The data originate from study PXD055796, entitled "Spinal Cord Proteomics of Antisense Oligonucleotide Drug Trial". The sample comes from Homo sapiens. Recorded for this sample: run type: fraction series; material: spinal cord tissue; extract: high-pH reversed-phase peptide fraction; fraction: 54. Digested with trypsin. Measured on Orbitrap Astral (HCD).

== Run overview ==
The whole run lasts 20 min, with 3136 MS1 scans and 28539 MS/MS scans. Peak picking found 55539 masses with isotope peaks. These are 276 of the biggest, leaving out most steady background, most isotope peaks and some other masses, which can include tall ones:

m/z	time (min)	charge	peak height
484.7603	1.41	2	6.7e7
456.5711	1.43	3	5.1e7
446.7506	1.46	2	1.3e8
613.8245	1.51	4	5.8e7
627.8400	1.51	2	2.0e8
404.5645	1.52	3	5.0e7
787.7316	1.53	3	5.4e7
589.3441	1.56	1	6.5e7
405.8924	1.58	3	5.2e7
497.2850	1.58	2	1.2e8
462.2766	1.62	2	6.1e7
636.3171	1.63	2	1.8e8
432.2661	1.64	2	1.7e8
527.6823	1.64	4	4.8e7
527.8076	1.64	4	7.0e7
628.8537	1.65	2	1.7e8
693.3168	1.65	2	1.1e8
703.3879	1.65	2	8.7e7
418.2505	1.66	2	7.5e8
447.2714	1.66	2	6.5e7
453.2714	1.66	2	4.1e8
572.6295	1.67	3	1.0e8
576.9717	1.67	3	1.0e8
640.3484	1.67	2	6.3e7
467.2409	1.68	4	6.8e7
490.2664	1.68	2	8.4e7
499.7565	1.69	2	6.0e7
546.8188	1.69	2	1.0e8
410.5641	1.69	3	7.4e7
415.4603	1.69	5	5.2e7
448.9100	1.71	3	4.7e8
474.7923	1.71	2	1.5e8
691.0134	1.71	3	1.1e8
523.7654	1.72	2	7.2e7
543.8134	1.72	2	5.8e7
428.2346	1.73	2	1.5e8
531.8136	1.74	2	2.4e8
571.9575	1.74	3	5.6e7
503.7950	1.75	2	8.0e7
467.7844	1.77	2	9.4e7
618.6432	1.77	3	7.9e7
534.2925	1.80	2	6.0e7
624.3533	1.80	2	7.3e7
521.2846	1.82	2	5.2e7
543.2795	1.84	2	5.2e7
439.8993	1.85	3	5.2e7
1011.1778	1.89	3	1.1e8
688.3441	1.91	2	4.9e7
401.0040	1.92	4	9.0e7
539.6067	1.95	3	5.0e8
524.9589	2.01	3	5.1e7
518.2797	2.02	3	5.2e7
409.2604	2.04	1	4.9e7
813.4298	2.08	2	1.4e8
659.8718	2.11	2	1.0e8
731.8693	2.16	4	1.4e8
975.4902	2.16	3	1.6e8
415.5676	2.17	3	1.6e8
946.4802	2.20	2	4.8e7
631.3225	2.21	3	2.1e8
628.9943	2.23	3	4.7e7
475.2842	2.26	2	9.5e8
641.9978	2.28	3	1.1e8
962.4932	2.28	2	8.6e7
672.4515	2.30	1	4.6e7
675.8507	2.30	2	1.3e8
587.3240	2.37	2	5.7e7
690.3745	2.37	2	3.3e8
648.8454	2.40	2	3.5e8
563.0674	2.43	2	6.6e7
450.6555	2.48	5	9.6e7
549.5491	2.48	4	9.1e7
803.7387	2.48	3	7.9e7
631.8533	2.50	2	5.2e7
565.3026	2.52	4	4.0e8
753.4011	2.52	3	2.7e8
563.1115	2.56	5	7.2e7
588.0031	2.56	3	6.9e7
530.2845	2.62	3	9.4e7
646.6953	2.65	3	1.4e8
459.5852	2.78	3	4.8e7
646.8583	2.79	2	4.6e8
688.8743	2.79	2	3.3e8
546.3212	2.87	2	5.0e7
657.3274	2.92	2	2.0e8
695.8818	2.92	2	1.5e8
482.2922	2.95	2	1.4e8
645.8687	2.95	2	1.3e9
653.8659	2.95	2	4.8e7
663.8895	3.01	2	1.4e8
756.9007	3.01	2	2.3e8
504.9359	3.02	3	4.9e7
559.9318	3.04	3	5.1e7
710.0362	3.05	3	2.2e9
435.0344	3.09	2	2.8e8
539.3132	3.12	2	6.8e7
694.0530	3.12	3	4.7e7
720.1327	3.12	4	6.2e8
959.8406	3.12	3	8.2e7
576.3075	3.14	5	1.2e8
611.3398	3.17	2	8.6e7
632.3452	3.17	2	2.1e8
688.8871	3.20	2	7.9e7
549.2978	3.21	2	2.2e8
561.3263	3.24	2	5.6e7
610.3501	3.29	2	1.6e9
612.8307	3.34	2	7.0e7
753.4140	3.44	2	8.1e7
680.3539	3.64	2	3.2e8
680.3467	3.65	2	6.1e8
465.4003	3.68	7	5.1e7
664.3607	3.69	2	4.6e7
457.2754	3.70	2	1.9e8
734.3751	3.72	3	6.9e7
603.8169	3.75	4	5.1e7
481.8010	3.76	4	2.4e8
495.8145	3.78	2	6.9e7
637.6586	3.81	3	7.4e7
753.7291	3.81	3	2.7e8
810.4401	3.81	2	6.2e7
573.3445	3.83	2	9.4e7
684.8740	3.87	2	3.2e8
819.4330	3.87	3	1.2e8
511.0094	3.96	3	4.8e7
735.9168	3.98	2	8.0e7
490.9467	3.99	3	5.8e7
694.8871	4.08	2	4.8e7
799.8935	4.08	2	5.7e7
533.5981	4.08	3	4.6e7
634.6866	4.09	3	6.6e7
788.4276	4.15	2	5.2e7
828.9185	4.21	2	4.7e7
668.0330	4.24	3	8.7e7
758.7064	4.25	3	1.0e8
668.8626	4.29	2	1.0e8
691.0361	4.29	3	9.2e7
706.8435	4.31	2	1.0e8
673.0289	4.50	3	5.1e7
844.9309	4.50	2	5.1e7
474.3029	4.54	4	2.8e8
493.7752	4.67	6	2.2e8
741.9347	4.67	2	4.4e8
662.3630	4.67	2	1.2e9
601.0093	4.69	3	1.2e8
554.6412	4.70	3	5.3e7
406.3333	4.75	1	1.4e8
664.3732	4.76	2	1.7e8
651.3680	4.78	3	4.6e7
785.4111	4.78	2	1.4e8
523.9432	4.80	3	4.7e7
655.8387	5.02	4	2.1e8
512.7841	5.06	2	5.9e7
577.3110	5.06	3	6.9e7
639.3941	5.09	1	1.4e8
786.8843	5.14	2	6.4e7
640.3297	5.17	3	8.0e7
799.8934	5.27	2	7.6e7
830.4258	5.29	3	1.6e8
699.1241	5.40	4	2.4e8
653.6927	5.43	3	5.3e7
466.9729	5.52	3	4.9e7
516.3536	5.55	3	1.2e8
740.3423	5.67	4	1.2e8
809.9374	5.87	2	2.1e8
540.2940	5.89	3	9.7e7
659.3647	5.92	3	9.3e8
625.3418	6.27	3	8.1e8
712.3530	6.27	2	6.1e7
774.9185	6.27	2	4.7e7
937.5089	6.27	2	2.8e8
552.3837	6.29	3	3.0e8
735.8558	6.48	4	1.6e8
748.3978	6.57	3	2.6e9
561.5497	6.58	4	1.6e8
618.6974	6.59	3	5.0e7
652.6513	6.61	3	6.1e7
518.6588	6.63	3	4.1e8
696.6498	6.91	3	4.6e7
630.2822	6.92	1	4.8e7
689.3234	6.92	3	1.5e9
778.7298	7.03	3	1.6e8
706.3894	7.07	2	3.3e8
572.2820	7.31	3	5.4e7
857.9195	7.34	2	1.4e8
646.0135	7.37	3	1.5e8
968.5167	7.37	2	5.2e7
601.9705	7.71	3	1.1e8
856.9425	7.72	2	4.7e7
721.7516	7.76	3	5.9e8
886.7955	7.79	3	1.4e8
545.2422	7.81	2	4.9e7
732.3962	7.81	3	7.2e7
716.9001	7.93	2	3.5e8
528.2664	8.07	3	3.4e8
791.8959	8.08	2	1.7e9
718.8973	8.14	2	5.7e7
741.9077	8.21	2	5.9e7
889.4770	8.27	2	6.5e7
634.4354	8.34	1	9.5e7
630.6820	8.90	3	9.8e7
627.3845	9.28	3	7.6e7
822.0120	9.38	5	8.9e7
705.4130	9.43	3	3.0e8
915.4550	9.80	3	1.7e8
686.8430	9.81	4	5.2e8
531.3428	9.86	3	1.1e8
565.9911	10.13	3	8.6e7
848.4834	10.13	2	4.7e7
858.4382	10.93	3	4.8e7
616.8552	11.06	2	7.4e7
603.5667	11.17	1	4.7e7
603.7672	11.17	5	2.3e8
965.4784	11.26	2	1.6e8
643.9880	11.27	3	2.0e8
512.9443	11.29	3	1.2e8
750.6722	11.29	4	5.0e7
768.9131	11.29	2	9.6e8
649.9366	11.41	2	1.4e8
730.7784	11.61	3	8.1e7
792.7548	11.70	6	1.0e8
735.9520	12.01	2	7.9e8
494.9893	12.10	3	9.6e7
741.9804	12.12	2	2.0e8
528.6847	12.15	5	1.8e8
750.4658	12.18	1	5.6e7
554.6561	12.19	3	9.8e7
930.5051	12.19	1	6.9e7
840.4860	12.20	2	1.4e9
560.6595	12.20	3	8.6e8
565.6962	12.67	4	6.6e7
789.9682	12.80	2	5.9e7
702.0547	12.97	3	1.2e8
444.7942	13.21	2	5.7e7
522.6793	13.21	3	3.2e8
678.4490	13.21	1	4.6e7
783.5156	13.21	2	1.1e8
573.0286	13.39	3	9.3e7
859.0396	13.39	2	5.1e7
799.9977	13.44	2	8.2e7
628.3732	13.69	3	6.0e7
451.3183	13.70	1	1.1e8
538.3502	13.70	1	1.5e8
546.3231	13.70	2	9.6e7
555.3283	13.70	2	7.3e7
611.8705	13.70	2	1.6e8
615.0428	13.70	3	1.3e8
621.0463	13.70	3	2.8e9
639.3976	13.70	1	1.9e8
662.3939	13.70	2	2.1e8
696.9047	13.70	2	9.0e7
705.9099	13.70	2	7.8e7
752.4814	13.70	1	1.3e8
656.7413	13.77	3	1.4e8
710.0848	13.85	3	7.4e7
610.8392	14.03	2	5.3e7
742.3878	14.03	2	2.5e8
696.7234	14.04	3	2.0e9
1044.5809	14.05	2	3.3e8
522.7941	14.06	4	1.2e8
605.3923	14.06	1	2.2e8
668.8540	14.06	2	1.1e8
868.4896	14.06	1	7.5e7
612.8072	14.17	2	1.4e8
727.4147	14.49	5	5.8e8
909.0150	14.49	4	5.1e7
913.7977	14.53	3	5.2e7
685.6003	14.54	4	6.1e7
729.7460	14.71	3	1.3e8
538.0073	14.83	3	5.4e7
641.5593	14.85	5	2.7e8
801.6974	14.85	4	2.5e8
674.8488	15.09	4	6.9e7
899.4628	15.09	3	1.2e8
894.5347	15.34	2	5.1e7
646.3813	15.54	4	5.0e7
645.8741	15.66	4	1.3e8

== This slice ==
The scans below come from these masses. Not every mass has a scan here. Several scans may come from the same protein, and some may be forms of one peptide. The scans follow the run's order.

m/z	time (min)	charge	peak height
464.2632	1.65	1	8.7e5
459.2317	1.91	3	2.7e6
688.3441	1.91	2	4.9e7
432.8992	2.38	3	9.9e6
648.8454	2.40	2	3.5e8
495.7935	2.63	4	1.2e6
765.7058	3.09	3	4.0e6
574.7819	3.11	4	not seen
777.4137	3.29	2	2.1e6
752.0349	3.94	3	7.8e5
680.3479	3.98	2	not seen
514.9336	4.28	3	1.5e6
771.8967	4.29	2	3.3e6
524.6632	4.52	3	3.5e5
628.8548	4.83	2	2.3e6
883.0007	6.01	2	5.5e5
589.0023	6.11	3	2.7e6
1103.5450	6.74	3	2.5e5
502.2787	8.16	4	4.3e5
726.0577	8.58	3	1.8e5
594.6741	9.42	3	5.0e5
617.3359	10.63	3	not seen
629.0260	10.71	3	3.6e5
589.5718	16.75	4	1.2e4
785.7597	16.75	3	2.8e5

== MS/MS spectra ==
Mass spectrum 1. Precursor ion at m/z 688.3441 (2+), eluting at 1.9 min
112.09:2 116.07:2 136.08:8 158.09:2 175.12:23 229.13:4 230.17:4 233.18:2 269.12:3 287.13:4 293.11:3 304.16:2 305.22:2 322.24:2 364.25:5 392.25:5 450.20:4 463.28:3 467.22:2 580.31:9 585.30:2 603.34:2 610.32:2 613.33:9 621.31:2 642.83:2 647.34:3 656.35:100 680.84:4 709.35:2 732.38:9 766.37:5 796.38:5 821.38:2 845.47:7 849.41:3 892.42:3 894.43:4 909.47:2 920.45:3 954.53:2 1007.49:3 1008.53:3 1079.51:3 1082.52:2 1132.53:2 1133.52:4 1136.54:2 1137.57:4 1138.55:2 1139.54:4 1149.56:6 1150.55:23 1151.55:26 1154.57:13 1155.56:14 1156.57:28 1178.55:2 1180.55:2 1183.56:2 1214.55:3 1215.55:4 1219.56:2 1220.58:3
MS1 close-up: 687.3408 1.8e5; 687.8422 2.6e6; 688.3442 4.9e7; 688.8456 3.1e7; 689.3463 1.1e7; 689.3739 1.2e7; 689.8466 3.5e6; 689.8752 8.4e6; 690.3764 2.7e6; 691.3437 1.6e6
Rank 1: [+304.2071]-SAM[+15.9949]GELYER, probability 0.99
Fragment annotation: imm R-NH3 at 112.09, imm Y at 136.08, y1-NH3 at 158.09, y1 at 175.12, y2-NH3 at 287.13, y2 at 304.16, whole tag at 305.22, a1 at 364.25, b1 at 392.25, y3-NH3 at 450.20, b2 at 463.28, y3 at 467.22, y4 at 580.31, b4-CH4SO at 603.34, b3 at 610.32, precursor-CH4SO²⁺ at 656.35, y5 at 709.35, b5-CH4SO at 732.38, y6 at 766.37, b5 at 796.38, b6-CH4SO at 845.47, y7-CH4SO at 849.41, b6 at 909.47, y8-CH4SO at 920.45, b7-CH4SO at 1008.53, b8-CH4SO at 1137.57, b8-H2O at 1183.56

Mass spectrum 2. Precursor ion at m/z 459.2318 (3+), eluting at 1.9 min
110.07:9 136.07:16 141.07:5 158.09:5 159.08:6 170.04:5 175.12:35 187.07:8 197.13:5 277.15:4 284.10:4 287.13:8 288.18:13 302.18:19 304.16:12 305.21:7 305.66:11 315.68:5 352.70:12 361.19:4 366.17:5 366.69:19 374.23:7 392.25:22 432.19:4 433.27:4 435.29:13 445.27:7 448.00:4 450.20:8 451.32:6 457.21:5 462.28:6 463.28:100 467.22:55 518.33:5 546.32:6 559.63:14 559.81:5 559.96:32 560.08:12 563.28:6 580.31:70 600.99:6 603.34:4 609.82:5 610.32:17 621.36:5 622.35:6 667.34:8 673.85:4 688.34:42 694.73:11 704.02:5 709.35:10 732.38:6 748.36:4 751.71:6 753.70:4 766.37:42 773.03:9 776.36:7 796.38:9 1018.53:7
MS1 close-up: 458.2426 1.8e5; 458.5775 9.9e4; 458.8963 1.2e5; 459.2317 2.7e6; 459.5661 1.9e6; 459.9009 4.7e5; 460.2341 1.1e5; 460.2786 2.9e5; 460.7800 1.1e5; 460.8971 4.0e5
Same neutral mass as scan 1, in a different charge state and at about the same time. Recurring here: scan 1's b3, b5, y1, y2, y3, y4, y5 and y6.
Rank 1: [+304.2071]-SAM[+15.9949]GELYER, probability 0.99
Fragment annotation: imm Y at 136.07, y1-NH3 at 158.09, internal GE-CO at 159.08, y1 at 175.12, internal GE at 187.07, internal LY at 277.15, y2-NH3 at 287.13, y2 at 304.16, whole tag at 305.21, b1 at 392.25, a2 at 435.29, b2-H2O at 445.27, y3-NH3 at 450.20, y7²⁺ at 457.21, b2 at 463.28, y3 at 467.22, b3-CH4SO at 546.32, y4-NH3 at 563.28, y4 at 580.31, b4-CH4SO at 603.34, b3 at 610.32, b4 at 667.34, precursor²⁺ at 688.34, y5 at 709.35, b5-CH4SO at 732.38, y6-H2O at 748.36, y6 at 766.37, b5 at 796.38

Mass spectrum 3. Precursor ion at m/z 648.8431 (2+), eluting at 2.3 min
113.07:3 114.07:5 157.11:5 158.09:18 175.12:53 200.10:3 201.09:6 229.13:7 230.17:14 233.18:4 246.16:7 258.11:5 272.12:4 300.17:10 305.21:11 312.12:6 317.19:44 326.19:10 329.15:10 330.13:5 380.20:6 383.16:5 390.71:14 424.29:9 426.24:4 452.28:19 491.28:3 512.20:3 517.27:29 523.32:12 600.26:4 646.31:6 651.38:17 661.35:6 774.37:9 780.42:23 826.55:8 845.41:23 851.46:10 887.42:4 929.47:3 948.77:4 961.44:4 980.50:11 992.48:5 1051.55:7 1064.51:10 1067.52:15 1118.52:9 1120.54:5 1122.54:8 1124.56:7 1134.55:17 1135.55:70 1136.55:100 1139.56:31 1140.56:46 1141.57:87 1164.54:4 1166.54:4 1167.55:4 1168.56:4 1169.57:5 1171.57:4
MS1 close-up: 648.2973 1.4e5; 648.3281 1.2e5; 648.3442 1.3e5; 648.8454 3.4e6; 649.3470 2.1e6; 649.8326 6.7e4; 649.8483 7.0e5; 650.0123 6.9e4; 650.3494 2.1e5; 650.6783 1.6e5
Rank 1: [+304.2071]-FAQEAEAAR, probability 0.99
Fragment annotation: y1-H2O at 157.11, y1-NH3 at 158.09, y1 at 175.12, y2-NH3 at 229.13, y2 at 246.16, internal AEA at 272.12, y3-NH3 at 300.17, whole tag at 305.21, internal EAE-H2O at 312.12, y3 at 317.19, internal AQE at 329.15, internal EAE at 330.13, a1 at 424.29, b1 at 452.28, y5 at 517.27, b2 at 523.32, y6 at 646.31, b3 at 651.38, y7 at 774.37, b4 at 780.42, y8 at 845.41, b5 at 851.46, b6 at 980.50, b7 at 1051.55

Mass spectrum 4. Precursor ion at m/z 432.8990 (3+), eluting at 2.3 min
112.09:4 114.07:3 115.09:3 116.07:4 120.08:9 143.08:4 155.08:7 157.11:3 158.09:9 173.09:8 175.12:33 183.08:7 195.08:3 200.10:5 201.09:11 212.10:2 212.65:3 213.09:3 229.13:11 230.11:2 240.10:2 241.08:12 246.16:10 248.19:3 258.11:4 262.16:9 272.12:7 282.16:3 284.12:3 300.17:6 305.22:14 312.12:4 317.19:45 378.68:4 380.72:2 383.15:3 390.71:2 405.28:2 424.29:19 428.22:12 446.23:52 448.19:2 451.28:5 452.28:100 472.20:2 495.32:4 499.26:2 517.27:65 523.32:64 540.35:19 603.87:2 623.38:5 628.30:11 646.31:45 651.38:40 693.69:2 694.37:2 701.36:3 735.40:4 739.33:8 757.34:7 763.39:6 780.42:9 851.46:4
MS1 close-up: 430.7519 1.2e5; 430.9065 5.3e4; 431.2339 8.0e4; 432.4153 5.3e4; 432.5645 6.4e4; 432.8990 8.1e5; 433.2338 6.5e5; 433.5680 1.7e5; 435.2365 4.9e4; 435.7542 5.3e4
The same neutral mass as scan 3, in a different charge state and at about the same time. Shared peaks include scan 3's b3, b4, b5, y1, y2, y3, y5 and y6.
Rank 1: [+304.2071]-FAQEAEAAR, probability 0.99
Fragment annotation: imm R-NH3 at 112.09, internal AA-CO at 115.09, imm F at 120.08, internal AA at 143.08, y1-H2O at 157.11, y1-NH3 at 158.09, internal EA-CO at 173.09, y1 at 175.12, internal EA-H2O at 183.08, internal AQ at 200.10, internal EA at 201.09, y2-NH3 at 229.13, internal QE-CO at 230.11, internal QE-H2O at 240.10, y2 at 246.16, internal QE at 258.11, internal AEA at 272.12, y3-NH3 at 300.17, whole tag at 305.22, y3 at 317.19, y7-H2O²⁺ at 378.68, a1 at 424.29, y4-H2O at 428.22, y4 at 446.23, b1 at 452.28, a2 at 495.32, y5-H2O at 499.26, y5 at 517.27, b2 at 523.32, a3 at 623.38, y6-H2O at 628.30, y6 at 646.31, b3 at 651.38, y7-NH3 at 757.34, b4-NH3 at 763.39, b4 at 780.42, b5 at 851.46

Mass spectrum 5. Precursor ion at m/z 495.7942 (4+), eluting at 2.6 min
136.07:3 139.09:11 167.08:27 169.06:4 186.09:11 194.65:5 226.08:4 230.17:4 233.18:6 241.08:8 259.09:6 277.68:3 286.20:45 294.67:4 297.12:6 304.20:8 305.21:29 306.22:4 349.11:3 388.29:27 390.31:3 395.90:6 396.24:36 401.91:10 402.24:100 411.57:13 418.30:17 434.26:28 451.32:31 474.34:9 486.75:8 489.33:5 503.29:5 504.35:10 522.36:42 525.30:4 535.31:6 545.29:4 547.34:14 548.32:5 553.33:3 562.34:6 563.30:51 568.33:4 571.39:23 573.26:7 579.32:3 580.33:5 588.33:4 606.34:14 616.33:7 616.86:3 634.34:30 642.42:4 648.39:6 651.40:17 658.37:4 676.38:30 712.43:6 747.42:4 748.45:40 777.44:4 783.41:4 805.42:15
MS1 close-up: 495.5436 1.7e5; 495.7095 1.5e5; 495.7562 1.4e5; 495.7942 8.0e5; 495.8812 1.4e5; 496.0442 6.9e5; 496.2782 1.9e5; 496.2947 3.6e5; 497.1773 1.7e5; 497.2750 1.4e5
Rank 1: [+304.2071]-EEAK[+304.2071]S[-18.0106]PPEAK[+304.2071], probability 0.85
Fragment annotation: whole tag at 305.21, b1 at 434.26, y1 at 451.32, y2-H2O at 504.35, y2 at 522.36, b4-NH3²⁺ at 525.30, a2 at 535.31, b2-H2O at 545.29, b2 at 563.30, b5²⁺ at 568.33, a3 at 606.34, b3-H2O at 616.33, b6²⁺ at 616.86, b3 at 634.34, y3 at 651.40, y4 at 748.45

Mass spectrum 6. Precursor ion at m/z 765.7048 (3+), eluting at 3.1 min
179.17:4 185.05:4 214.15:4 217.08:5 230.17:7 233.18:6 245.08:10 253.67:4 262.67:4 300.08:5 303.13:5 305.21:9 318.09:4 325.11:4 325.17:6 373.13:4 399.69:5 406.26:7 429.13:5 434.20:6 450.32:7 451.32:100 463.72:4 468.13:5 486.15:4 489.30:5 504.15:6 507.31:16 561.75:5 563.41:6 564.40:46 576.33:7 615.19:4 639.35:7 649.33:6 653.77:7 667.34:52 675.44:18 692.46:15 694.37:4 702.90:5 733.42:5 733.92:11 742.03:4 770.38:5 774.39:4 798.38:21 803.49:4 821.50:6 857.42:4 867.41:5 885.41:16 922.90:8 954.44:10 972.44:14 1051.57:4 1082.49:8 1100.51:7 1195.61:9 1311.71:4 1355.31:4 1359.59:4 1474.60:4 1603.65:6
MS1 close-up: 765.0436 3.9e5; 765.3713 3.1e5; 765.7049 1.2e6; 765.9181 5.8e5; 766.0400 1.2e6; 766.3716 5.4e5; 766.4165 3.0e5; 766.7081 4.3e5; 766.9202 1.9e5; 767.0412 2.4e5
Rank 1: [+304.2071]-TTC[+57.0215]MSSQGSDDEQIK[+304.2071], probability 0.99
Fragment annotation: internal DE-CO at 217.08, internal DE at 245.08, internal SDD-H2O at 300.08, internal SSQ at 303.13, whole tag at 305.21, internal SDD at 318.09, internal DEQ at 373.13, b1 at 406.26, y1 at 451.32, b2-H2O at 489.30, b2 at 507.31, y2 at 564.40, a3 at 639.35, b3-H2O at 649.33, b3 at 667.34, y3-NH3 at 675.44, y3 at 692.46, a4 at 770.38, b4 at 798.38, y4-H2O at 803.49, y4 at 821.50, a5 at 857.42, b5-H2O at 867.41, b5 at 885.41, b6-H2O at 954.44, b6 at 972.44, b7-H2O at 1082.49, b7 at 1100.51, y8 at 1195.61, b10 at 1359.59, b11 at 1474.60, b12 at 1603.65

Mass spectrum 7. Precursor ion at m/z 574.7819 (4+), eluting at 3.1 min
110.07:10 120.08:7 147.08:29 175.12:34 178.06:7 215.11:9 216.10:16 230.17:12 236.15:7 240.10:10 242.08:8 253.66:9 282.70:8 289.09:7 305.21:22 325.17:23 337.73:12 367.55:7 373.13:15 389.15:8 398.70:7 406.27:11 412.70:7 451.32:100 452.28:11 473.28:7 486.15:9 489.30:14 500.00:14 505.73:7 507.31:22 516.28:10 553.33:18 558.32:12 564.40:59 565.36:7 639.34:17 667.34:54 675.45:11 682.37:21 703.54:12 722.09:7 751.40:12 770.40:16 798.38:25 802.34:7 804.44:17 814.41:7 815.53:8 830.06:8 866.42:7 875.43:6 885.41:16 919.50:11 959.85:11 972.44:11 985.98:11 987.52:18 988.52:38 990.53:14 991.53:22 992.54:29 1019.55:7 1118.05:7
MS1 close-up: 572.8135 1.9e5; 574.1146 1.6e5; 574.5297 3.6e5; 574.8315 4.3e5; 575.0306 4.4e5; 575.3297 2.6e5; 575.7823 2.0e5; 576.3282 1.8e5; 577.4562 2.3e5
Rank 1: [+304.2071]-TTC[+57.0215]MSSQGSDDEQIK[+304.2071] at M+1, probability 0.99
Fragment annotation: y2²⁺ at 282.70, whole tag at 305.21, internal DEQ at 373.13, b1 at 406.27, y1 at 451.32, b2-H2O at 489.30, b2 at 507.31, y2 at 564.40, a3 at 639.34, b3 at 667.34, b4 at 798.38, b5 at 885.41, y5-NH3 at 919.50, b6 at 972.44

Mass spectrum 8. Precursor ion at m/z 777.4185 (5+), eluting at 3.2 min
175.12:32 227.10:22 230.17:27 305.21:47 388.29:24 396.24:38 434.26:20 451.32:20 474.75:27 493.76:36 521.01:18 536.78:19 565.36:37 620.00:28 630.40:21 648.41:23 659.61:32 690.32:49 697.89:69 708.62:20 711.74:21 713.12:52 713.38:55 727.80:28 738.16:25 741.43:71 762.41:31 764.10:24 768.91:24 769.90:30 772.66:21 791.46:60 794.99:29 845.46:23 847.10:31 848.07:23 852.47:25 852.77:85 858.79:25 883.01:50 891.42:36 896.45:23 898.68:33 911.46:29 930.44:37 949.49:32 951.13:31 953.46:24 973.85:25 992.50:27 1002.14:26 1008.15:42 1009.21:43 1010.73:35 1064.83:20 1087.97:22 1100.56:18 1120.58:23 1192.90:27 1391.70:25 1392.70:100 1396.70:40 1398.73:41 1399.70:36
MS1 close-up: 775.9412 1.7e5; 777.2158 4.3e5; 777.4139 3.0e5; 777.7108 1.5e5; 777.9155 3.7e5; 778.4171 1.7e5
Rank 1: [+304.2071]-DQVAEK[+304.2071]DPTQHK[+304.2071]EDEGEIQPENK[+304.2071] at M+2, probability 0.85
Fragment annotation: whole tag at 305.21, y4²⁺ at 396.24, y1 at 451.32, y2 at 565.36, b11³⁺ at 620.00, b7²⁺ at 697.89, b12³⁺ at 764.10, y4 at 791.46, b14³⁺ at 845.46

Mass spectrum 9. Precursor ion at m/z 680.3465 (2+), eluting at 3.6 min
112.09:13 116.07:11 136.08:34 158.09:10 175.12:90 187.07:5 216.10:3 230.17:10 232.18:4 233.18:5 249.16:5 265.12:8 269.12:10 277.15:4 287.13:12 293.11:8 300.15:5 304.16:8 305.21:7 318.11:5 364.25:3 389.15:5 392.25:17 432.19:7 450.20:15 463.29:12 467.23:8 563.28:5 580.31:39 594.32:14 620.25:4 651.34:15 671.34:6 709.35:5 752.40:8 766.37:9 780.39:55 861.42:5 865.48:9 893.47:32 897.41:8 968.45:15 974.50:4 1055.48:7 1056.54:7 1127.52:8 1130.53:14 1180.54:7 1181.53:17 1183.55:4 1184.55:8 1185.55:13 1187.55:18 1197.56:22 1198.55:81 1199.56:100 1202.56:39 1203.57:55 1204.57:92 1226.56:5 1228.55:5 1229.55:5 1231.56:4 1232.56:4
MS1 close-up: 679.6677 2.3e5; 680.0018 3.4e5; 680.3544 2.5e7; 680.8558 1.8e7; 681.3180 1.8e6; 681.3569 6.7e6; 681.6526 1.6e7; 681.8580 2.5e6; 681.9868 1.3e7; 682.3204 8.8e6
Compared with scan 2, the neutral mass is about 16.00 Da lighter. Recurring here: scan 2's b1, b2, y1, y2, y3, y4, y5 and y6. Moved by the same mass: scan 2's b3 to 594.32, b4 to 651.34, b5 to 780.39.
Rank 1: [+304.2071]-SAMGELYER, probability 0.99
Fragment annotation: imm R-NH3 at 112.09, imm Y at 136.08, y1-NH3 at 158.09, y1 at 175.12, internal GE at 187.07, internal LY-CO at 249.16, internal YE-CO at 265.12, internal LY at 277.15, y2-NH3 at 287.13, internal YE at 293.11, internal GEL at 300.15, y2 at 304.16, whole tag at 305.21, internal MGE at 318.11, a1 at 364.25, internal AMGE at 389.15, b1 at 392.25, y3-NH3 at 450.20, b2 at 463.29, y3 at 467.23, y4-NH3 at 563.28, y4 at 580.31, b3 at 594.32, b4 at 651.34, precursor-H2O²⁺ at 671.34, y5 at 709.35, a5 at 752.40, y6 at 766.37, b5 at 780.39, a6 at 865.48, b6 at 893.47, y7 at 897.41, y8 at 968.45, b7 at 1056.54

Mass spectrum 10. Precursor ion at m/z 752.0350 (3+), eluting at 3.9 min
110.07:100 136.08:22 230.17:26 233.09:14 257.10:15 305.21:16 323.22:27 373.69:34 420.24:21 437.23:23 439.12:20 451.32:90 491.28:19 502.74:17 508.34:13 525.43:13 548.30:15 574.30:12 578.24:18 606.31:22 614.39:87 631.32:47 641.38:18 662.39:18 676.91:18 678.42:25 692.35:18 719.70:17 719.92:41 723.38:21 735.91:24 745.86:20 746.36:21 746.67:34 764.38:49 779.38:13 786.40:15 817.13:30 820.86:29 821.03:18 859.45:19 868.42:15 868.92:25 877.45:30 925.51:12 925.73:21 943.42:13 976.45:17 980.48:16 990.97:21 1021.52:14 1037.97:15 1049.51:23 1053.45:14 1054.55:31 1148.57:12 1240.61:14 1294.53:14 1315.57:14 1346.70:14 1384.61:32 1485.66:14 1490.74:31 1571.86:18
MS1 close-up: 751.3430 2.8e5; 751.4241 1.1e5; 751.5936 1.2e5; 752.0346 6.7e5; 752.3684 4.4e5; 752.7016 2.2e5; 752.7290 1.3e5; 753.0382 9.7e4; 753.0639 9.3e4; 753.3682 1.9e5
Rank 1: [+304.2071]-N[+0.9840]ADGTIC[+57.0215]YDSTHYK[+304.2071], probability 0.99
Fragment annotation: imm H at 110.07, imm Y at 136.08, whole tag at 305.21, b1 at 420.24, y1 at 451.32, b2 at 491.28, b3 at 606.31, y2 at 614.39, y9²⁺ at 745.86, precursor-NH3³⁺ at 746.36, b5 at 764.38, b12²⁺ at 820.86, b6-H2O at 859.45, b6 at 877.45, y6 at 1054.55, b9 at 1315.57, b10-H2O at 1384.61, b11-H2O at 1485.66, y9 at 1490.74

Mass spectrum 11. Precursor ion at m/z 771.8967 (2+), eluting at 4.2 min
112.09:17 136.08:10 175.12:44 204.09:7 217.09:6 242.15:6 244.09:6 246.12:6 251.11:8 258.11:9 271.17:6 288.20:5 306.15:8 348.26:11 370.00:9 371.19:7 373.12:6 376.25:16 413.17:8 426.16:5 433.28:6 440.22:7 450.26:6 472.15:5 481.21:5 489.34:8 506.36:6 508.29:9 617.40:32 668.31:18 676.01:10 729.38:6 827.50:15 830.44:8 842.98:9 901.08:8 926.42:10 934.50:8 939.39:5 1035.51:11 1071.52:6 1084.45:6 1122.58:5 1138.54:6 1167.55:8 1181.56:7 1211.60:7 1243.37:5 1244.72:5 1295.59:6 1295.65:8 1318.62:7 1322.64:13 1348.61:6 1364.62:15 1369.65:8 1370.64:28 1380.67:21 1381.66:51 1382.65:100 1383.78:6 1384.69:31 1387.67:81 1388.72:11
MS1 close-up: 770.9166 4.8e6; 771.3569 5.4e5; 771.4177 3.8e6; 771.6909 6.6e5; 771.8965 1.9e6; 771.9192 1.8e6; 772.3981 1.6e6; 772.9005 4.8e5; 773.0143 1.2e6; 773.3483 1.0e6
Rank 1: [+304.2071]-ALQEEC[+57.0215]GYLR, probability 0.99
Fragment annotation: imm R-NH3 at 112.09, imm Y at 136.08, y1 at 175.12, y2-NH3 at 271.17, y2 at 288.20, a1 at 348.26, internal LQE at 371.19, b1 at 376.25, b2 at 489.34, y4 at 508.29, b3 at 617.40, y5 at 668.31, y7 at 926.42, b6 at 1035.51, y9 at 1167.55

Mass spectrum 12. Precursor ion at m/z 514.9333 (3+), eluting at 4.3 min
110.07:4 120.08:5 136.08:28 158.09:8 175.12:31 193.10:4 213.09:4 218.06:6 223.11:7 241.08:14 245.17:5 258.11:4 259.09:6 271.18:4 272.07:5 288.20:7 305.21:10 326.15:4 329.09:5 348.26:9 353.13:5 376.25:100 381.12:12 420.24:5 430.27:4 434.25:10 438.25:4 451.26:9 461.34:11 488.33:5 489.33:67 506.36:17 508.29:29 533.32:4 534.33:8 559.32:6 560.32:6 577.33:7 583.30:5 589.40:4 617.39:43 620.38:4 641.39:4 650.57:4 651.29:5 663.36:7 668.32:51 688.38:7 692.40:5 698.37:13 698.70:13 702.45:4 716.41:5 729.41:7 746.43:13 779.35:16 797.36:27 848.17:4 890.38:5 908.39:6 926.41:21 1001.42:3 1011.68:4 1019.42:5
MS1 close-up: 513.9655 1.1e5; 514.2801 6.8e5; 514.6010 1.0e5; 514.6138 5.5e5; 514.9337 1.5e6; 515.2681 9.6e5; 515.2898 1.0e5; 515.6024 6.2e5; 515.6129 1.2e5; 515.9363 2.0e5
The same neutral mass as scan 11, in a different charge state and at about the same time. Shared peaks include that scan's b1, b2, b3, y1, y2, y4, y5 and y7.
Rank 1: [+304.2071]-ALQEEC[+57.0215]GYLR, probability 0.99
Fragment annotation: imm Y at 136.08, y1-NH3 at 158.09, y1 at 175.12, internal C[+57.0215]G at 218.06, internal EE-H2O at 241.08, internal QE at 258.11, internal EE at 259.09, y2-NH3 at 271.18, y2 at 288.20, whole tag at 305.21, y5-NH3²⁺ at 326.15, a1 at 348.26, b1 at 376.25, internal C[+57.0215]GY at 381.12, y3 at 451.26, a2 at 461.34, b2 at 489.33, y4 at 508.29, a3 at 589.40, b3 at 617.39, y5-NH3 at 651.29, y5 at 668.32, b4-NH3 at 729.41, b4 at 746.43, y6-H2O at 779.35, y6 at 797.36, y7-H2O at 908.39, y7 at 926.41

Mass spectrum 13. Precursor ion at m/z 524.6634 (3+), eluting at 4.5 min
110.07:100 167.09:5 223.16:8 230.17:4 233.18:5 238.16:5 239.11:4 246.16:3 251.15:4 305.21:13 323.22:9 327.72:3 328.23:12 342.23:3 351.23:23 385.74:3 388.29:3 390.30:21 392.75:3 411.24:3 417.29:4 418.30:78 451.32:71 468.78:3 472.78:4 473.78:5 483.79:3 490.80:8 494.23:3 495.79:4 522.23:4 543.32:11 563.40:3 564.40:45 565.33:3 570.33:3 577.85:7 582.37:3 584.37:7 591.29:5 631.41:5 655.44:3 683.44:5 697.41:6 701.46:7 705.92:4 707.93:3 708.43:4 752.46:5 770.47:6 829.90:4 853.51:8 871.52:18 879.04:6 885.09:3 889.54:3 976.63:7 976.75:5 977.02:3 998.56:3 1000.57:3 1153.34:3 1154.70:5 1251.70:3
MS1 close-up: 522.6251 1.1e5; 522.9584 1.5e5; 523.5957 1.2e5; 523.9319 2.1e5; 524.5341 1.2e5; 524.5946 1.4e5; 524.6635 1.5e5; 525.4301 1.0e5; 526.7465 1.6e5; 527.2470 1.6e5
Rank 1: [+304.2071]-IPS[-18.0106]VSTHIK[+304.2071], probability 0.85
Fragment annotation: imm H at 110.07, internal HI-CO at 223.16, internal TH at 239.11, internal HI at 251.15, whole tag at 305.21, y3²⁺ at 351.23, a1 at 390.30, y4-H2O²⁺ at 392.75, b1 at 418.30, y1 at 451.32, b7-H2O²⁺ at 495.79, y2 at 564.40, y8²⁺ at 577.85, b3 at 584.37, internal PS[-18.0106]VSTH at 591.29, a4 at 655.44, b4 at 683.44, y3 at 701.46, b5-H2O at 752.46, b5 at 770.47, b6-H2O at 853.51, b6 at 871.52, y5 at 889.54

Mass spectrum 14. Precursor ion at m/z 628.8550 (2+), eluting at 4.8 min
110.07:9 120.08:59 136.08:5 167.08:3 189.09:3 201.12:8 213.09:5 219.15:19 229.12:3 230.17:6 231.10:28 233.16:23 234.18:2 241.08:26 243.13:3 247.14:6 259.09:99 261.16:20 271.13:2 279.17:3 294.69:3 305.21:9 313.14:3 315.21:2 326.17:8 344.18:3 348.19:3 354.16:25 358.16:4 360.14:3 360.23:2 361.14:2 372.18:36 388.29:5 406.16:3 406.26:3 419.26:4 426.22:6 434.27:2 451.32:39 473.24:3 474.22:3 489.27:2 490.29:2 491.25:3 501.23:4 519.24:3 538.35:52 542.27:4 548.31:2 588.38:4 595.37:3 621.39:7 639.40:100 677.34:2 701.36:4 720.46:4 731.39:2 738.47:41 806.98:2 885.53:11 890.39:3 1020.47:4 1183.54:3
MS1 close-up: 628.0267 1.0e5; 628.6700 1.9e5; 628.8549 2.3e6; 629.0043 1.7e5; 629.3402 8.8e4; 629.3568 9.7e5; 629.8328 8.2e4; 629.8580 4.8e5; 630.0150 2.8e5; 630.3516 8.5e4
Rank 1: EELFVTSK[+304.2071], probability 0.99
Fragment annotation: imm F at 120.08, internal TS at 189.09, internal VT at 201.12, internal FV-CO at 219.15, a2 at 231.10, internal LF-CO at 233.16, b2-H2O at 241.08, internal EL at 243.13, internal FV at 247.14, b2 at 259.09, internal LF at 261.16, whole tag at 305.21, a3 at 344.18, internal FVT at 348.19, b3-H2O at 354.16, internal LFV at 360.23, b3 at 372.18, y5-H2O²⁺ at 434.27, y1 at 451.32, internal ELFV at 489.27, a4 at 491.25, b4-H2O at 501.23, b4 at 519.24, y2 at 538.35, y3-H2O at 621.39, y3 at 639.40, y4-H2O at 720.46, y4 at 738.47, y5 at 885.53

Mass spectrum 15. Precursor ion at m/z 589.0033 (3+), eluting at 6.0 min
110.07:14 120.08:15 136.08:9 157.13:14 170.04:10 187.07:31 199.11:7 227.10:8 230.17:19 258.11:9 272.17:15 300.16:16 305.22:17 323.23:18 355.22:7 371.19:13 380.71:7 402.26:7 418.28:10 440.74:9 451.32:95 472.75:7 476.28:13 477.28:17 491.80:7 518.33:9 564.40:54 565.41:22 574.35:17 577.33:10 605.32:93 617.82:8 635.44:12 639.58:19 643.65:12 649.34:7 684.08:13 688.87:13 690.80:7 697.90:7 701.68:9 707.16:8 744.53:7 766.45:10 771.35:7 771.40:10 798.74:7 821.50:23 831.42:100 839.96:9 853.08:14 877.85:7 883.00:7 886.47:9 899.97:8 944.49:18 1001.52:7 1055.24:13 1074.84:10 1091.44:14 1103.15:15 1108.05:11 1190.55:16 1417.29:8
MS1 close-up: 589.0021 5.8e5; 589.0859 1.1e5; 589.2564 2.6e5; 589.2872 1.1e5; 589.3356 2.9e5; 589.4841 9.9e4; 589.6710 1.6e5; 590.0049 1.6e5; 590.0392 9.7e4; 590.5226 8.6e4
Rank 1: [+304.2071]-GNEPEIGEALK[+304.2071], probability 0.99
Fragment annotation: internal GE at 187.07, internal EP-CO at 199.11, internal EP at 227.10, internal GEA at 258.11, internal EIG at 300.16, whole tag at 305.22, internal IGEA at 371.19, y5-H2O²⁺ at 402.26, y1 at 451.32, b2 at 476.28, y2 at 564.40, a3 at 577.33, b3 at 605.32, y3 at 635.44, y5 at 821.50, b5 at 831.42, precursor²⁺ at 883.00, b6 at 944.49, b7 at 1001.52

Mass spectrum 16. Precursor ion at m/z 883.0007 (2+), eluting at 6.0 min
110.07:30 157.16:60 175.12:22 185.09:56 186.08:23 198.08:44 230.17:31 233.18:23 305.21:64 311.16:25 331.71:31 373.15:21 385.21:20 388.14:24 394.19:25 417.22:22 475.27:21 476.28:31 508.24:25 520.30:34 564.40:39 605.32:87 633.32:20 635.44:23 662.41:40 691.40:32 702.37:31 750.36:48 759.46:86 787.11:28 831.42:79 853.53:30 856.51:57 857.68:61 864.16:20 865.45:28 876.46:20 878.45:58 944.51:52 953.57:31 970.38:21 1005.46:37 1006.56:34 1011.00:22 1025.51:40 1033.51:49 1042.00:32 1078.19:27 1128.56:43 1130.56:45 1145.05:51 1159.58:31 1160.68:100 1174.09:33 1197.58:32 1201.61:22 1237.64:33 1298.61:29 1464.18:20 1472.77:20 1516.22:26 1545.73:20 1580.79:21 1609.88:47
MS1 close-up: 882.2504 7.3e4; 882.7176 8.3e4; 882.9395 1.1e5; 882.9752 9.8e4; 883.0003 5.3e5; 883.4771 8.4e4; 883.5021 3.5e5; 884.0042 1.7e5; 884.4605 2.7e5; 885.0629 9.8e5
The same neutral mass as scan 15, in a different charge state and at about the same time. The peaks in common include that scan's b2, b3, b5, b6, y2 and y3.
Rank 1: [+304.2071]-GNEPEIGEALK[+304.2071], probability 0.99
Fragment annotation: whole tag at 305.21, b2 at 476.28, y2 at 564.40, b3 at 605.32, y3 at 635.44, b4 at 702.37, b5 at 831.42, b6 at 944.51, b8 at 1130.56, y8 at 1160.68, b9 at 1201.61

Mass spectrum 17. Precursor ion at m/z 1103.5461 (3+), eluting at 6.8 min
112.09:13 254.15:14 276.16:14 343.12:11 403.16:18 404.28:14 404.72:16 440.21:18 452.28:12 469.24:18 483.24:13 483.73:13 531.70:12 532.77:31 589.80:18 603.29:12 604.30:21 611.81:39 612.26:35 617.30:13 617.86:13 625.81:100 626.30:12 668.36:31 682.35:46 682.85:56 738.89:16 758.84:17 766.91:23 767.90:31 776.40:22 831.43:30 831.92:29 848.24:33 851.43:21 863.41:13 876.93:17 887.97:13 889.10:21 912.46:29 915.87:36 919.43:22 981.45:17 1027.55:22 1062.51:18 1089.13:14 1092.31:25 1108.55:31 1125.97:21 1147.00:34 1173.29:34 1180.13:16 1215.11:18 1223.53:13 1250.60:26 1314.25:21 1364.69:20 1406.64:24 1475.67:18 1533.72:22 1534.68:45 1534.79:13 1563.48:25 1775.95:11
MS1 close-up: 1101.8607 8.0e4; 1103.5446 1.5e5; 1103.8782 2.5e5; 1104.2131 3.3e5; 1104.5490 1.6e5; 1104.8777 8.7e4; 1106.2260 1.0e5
Rank 1: [+304.2071]-HHQEEVGELLGQIQGSGAAQ[+0.9840]AQMQAETR, probability 0.35; [+304.2071]-HHQEEVGELLGQIQGSGAAQAQMQAETR at M+1, probability 0.20; [+304.2071]-HHQEEVGELLGQIQ[+0.9840]GSGAAQAQMQAETR, probability 0.10; [+304.2071]-HHQEEVGELLGQIQGSGAAQAQ[+0.9840]MQAETR, probability 0.10
Fragment annotation (best match): imm R-NH3 at 112.09, y2 at 276.16, b5²⁺ at 483.24, b6²⁺ at 532.77, y5 at 604.30, b8-NH3²⁺ at 617.30, b8²⁺ at 625.81, b9²⁺ at 682.35, b9²⁺ iso1 at 682.85, b10²⁺ at 738.89, y15-H2O²⁺ at 758.84, b12²⁺ at 831.43, y7 at 863.41, b13²⁺ at 887.97, b21-NH3²⁺ at 1215.11, b8 at 1250.60, y14 at 1406.64, y15 at 1534.68

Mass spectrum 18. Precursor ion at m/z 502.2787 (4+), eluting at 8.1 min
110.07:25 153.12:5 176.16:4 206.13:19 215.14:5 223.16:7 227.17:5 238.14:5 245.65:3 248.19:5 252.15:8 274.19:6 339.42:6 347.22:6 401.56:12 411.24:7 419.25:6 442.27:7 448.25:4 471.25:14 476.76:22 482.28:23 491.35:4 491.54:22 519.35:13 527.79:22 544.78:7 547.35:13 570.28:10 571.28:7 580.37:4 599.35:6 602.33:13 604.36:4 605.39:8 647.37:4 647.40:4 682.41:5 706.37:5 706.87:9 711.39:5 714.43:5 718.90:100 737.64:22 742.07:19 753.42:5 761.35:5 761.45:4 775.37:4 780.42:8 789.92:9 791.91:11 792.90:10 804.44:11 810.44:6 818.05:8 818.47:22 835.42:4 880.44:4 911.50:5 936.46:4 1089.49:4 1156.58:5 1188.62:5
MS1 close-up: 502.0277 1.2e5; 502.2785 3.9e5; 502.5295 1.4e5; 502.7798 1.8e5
Rank 1: [+304.2071]-LEQEHLLEDIAHVR, probability 0.99
Fragment annotation: imm H at 110.07, y3²⁺ at 206.13, y2 at 274.19, y10³⁺ at 401.56, y3 at 411.24, b5²⁺ at 471.25, y8²⁺ at 476.76, y4 at 482.28, a2 at 519.35, b6²⁺ at 527.79, b2 at 547.35, a3 at 647.40, b9²⁺ at 706.37, b9²⁺ iso1 at 706.87, b11-NH3²⁺ at 789.92, b4 at 804.44

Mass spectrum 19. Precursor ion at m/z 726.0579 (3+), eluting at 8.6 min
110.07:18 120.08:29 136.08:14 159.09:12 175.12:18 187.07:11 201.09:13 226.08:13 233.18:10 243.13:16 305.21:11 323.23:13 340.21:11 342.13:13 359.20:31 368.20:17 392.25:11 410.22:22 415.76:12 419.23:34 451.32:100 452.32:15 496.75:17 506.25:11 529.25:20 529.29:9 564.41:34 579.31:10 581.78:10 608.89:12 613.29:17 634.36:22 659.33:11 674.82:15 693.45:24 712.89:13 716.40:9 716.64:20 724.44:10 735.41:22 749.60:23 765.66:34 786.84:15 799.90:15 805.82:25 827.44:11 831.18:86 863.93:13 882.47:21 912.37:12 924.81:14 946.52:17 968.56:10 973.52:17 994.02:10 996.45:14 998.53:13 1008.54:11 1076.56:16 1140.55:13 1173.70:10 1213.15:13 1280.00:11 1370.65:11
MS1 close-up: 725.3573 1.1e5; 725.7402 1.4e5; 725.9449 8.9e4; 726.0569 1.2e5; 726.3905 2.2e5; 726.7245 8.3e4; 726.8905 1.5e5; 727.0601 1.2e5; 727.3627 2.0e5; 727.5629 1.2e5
Rank 1: [+304.2071]-SQNTFEETELELK[+304.2071], probability 0.99
Fragment annotation: imm F at 120.08, b1 at 392.25, y1 at 451.32, y2 at 564.41, y3 at 693.45, b4 at 735.41, b5 at 882.47, b7 at 1140.55, b9 at 1370.65

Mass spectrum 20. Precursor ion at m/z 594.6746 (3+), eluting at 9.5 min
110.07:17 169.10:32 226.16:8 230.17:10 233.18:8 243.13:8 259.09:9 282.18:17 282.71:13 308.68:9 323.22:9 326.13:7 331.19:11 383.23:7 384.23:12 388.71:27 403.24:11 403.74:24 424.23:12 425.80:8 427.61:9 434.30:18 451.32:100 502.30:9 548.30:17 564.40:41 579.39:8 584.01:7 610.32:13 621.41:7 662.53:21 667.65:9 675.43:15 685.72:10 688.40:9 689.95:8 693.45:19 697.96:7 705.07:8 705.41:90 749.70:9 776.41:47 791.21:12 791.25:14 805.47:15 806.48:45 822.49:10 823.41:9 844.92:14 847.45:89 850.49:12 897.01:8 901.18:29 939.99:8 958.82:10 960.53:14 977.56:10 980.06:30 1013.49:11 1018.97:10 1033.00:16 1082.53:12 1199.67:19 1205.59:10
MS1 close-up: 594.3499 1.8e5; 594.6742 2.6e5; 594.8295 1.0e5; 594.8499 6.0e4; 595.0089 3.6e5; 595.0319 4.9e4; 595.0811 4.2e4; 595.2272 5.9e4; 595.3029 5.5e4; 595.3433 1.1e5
Rank 1: [+304.2071]-ENIDALEELK[+304.2071], probability 0.99
Fragment annotation: y1²⁺ at 226.16, y2²⁺ at 282.71, y4-NH3²⁺ at 403.24, y1-NH3 at 434.30, y1 at 451.32, b2 at 548.30, y2 at 564.40, y3-H2O at 675.43, y3 at 693.45, b4 at 776.41, y4-NH3 at 805.47, y4 at 822.49, b5 at 847.45, b6 at 960.53

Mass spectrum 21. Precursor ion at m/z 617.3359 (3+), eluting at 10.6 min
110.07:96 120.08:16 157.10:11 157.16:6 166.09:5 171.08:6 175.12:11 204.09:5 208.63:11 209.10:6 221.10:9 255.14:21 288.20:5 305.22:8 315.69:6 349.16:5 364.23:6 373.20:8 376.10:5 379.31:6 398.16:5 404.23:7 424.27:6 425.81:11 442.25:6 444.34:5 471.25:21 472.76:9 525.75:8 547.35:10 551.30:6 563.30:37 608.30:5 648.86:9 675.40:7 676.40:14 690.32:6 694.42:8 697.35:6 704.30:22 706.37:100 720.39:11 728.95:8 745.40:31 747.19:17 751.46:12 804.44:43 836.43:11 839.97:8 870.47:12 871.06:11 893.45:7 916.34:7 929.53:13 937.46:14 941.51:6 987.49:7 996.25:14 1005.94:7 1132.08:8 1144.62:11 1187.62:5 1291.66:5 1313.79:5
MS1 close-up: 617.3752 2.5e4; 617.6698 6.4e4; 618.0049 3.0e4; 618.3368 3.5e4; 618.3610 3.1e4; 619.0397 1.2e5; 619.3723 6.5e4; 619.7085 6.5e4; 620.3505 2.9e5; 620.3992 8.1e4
Relative to scan 18, the neutral mass is about 156.10 Da lighter. Shared peaks include that scan's b2, b4, b5²⁺ and b9²⁺. Shifted by that mass: that scan's y3 to 255.14 (y2 here).
Rank 1: [+304.2071]-LEQEHLLEDIAHV, probability 0.99
Fragment annotation: imm H at 110.07, y2 at 255.14, b5²⁺ at 471.25, b2 at 547.35, b8²⁺ at 648.86, b3 at 675.40, b9²⁺ at 706.37, b4 at 804.44, b5 at 941.51

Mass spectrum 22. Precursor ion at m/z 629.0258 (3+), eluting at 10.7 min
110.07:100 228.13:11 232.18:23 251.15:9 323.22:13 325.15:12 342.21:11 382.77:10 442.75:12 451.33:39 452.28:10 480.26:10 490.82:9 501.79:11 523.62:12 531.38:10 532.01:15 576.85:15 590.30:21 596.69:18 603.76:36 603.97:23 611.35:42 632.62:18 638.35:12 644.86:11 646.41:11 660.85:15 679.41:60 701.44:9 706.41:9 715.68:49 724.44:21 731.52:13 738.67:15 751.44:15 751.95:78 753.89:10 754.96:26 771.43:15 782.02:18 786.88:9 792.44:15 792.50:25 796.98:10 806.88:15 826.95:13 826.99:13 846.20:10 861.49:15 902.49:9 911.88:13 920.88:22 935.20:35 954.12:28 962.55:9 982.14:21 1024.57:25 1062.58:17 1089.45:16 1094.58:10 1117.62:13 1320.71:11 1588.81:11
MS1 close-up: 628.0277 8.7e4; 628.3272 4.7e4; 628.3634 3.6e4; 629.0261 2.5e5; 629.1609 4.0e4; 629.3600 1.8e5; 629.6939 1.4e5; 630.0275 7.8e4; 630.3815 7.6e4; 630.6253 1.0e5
Rank 1: [+304.2071]-FINLMTHIC[+57.0215]K[+304.2071], probability 0.99
Fragment annotation: imm H at 110.07, y1 at 451.33, b1 at 452.28, y2 at 611.35, y8²⁺ at 660.85, b3 at 679.41, y3 at 724.44, b4 at 792.50, y4 at 861.49, y5 at 962.55, b6 at 1024.57, y8 at 1320.71

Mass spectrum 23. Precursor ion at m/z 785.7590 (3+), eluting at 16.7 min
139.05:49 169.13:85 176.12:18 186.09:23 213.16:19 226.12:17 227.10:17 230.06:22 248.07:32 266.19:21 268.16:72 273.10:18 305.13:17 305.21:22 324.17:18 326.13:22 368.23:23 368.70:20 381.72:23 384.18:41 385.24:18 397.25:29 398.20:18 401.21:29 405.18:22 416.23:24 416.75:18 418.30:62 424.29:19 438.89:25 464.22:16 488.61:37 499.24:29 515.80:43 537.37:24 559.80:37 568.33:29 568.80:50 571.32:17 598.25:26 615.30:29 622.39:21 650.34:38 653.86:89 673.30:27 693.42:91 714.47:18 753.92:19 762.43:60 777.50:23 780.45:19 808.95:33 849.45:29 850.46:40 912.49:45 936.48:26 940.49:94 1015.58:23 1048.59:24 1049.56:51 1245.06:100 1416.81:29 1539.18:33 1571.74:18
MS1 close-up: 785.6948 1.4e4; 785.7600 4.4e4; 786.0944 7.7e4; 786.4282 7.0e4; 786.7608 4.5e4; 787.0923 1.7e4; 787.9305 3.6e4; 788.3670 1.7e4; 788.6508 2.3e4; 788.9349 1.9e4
Rank 1: [+304.2071]-LFGASC[+57.0215]PVAVLSSFLTPER, probability 0.99
Fragment annotation: internal PVA at 268.16, whole tag at 305.21, y3-NH3 at 384.18, y3 at 401.21, b1 at 418.30, a2 at 537.37, b3 at 622.39, b4 at 693.42, b5-H2O at 762.43, b5 at 780.45, y7 at 849.45, a6 at 912.49, y8 at 936.48, b6 at 940.49, y9 at 1049.56

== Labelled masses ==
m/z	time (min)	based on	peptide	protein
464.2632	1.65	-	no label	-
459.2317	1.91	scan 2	[+304.2071]-SAM[+15.9949]GELYER	NEFH
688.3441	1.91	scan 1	[+304.2071]-SAM[+15.9949]GELYER	NEFH
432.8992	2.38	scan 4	[+304.2071]-FAQEAEAAR	NEFH
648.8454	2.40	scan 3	[+304.2071]-FAQEAEAAR	NEFH
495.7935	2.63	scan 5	[+304.2071]-EEAK[+304.2071]S[-18.0106]PPEAK[+304.2071]	NEFH
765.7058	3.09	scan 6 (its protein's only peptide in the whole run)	[+304.2071]-TTC[+57.0215]MSSQGSDDEQIK[+304.2071]	SEPTIN10 (rests on one peptide)
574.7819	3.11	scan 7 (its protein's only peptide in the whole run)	[+304.2071]-TTC[+57.0215]MSSQGSDDEQIK[+304.2071] at M+1	SEPTIN10 (rests on one peptide)
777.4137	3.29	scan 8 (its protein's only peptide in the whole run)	[+304.2071]-DQVAEK[+304.2071]DPTQHK[+304.2071]EDEGEIQPENK[+304.2071] at M+2	SHTN1 (rests on one peptide)
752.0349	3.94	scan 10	[+304.2071]-N[+0.9840]ADGTIC[+57.0215]YDSTHYK[+304.2071]	AKR1A1
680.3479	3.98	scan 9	[+304.2071]-SAMGELYER	NEFH
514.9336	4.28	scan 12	[+304.2071]-ALQEEC[+57.0215]GYLR	NEFH
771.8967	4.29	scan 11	[+304.2071]-ALQEEC[+57.0215]GYLR	NEFH
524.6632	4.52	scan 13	[+304.2071]-IPS[-18.0106]VSTHIK[+304.2071]	NEFH
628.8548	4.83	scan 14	EELFVTSK[+304.2071]	AKR1A1
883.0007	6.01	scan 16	[+304.2071]-GNEPEIGEALK[+304.2071]	AKR1A1
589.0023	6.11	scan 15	[+304.2071]-GNEPEIGEALK[+304.2071]	AKR1A1
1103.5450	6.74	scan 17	[+304.2071]-HHQEEVGELLGQIQGSGAAQ[+0.9840]AQMQAETR (only a guess)	NEFH, if the peptide is right
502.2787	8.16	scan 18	[+304.2071]-LEQEHLLEDIAHVR	NEFH
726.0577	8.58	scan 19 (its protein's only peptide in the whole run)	[+304.2071]-SQNTFEETELELK[+304.2071]	WDR44 (rests on one peptide)
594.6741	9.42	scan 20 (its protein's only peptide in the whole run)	[+304.2071]-ENIDALEELK[+304.2071]	HPD (rests on one peptide)
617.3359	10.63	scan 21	[+304.2071]-LEQEHLLEDIAHV	NEFH
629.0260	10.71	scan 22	[+304.2071]-FINLMTHIC[+57.0215]K[+304.2071]	ATP6V1H
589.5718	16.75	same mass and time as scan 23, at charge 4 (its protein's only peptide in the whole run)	[+304.2071]-LFGASC[+57.0215]PVAVLSSFLTPER	MAN2C1 (rests on one peptide)
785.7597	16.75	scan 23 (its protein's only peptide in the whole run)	[+304.2071]-LFGASC[+57.0215]PVAVLSSFLTPER	MAN2C1 (rests on one peptide)

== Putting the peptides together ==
- Scans 1, 2, 3, 4, 5, 9, 11, 12, 13, 18 and 21: 7 peptides of Neurofilament heavy polypeptide (NEFH, P12036). These scans cover residues 140-148, 169-182, 205-213, 222-231, 429-437 and 556-565 of its 1020 residues. Scan 17 may belong here too.
- Scans 10, 14, 15 and 16: 3 peptides of Aldo-keto reductase family 1 member A1 (AKR1A1, P14550). These scans cover residues 51-61, 73-80 and 128-141 of its 325 residues.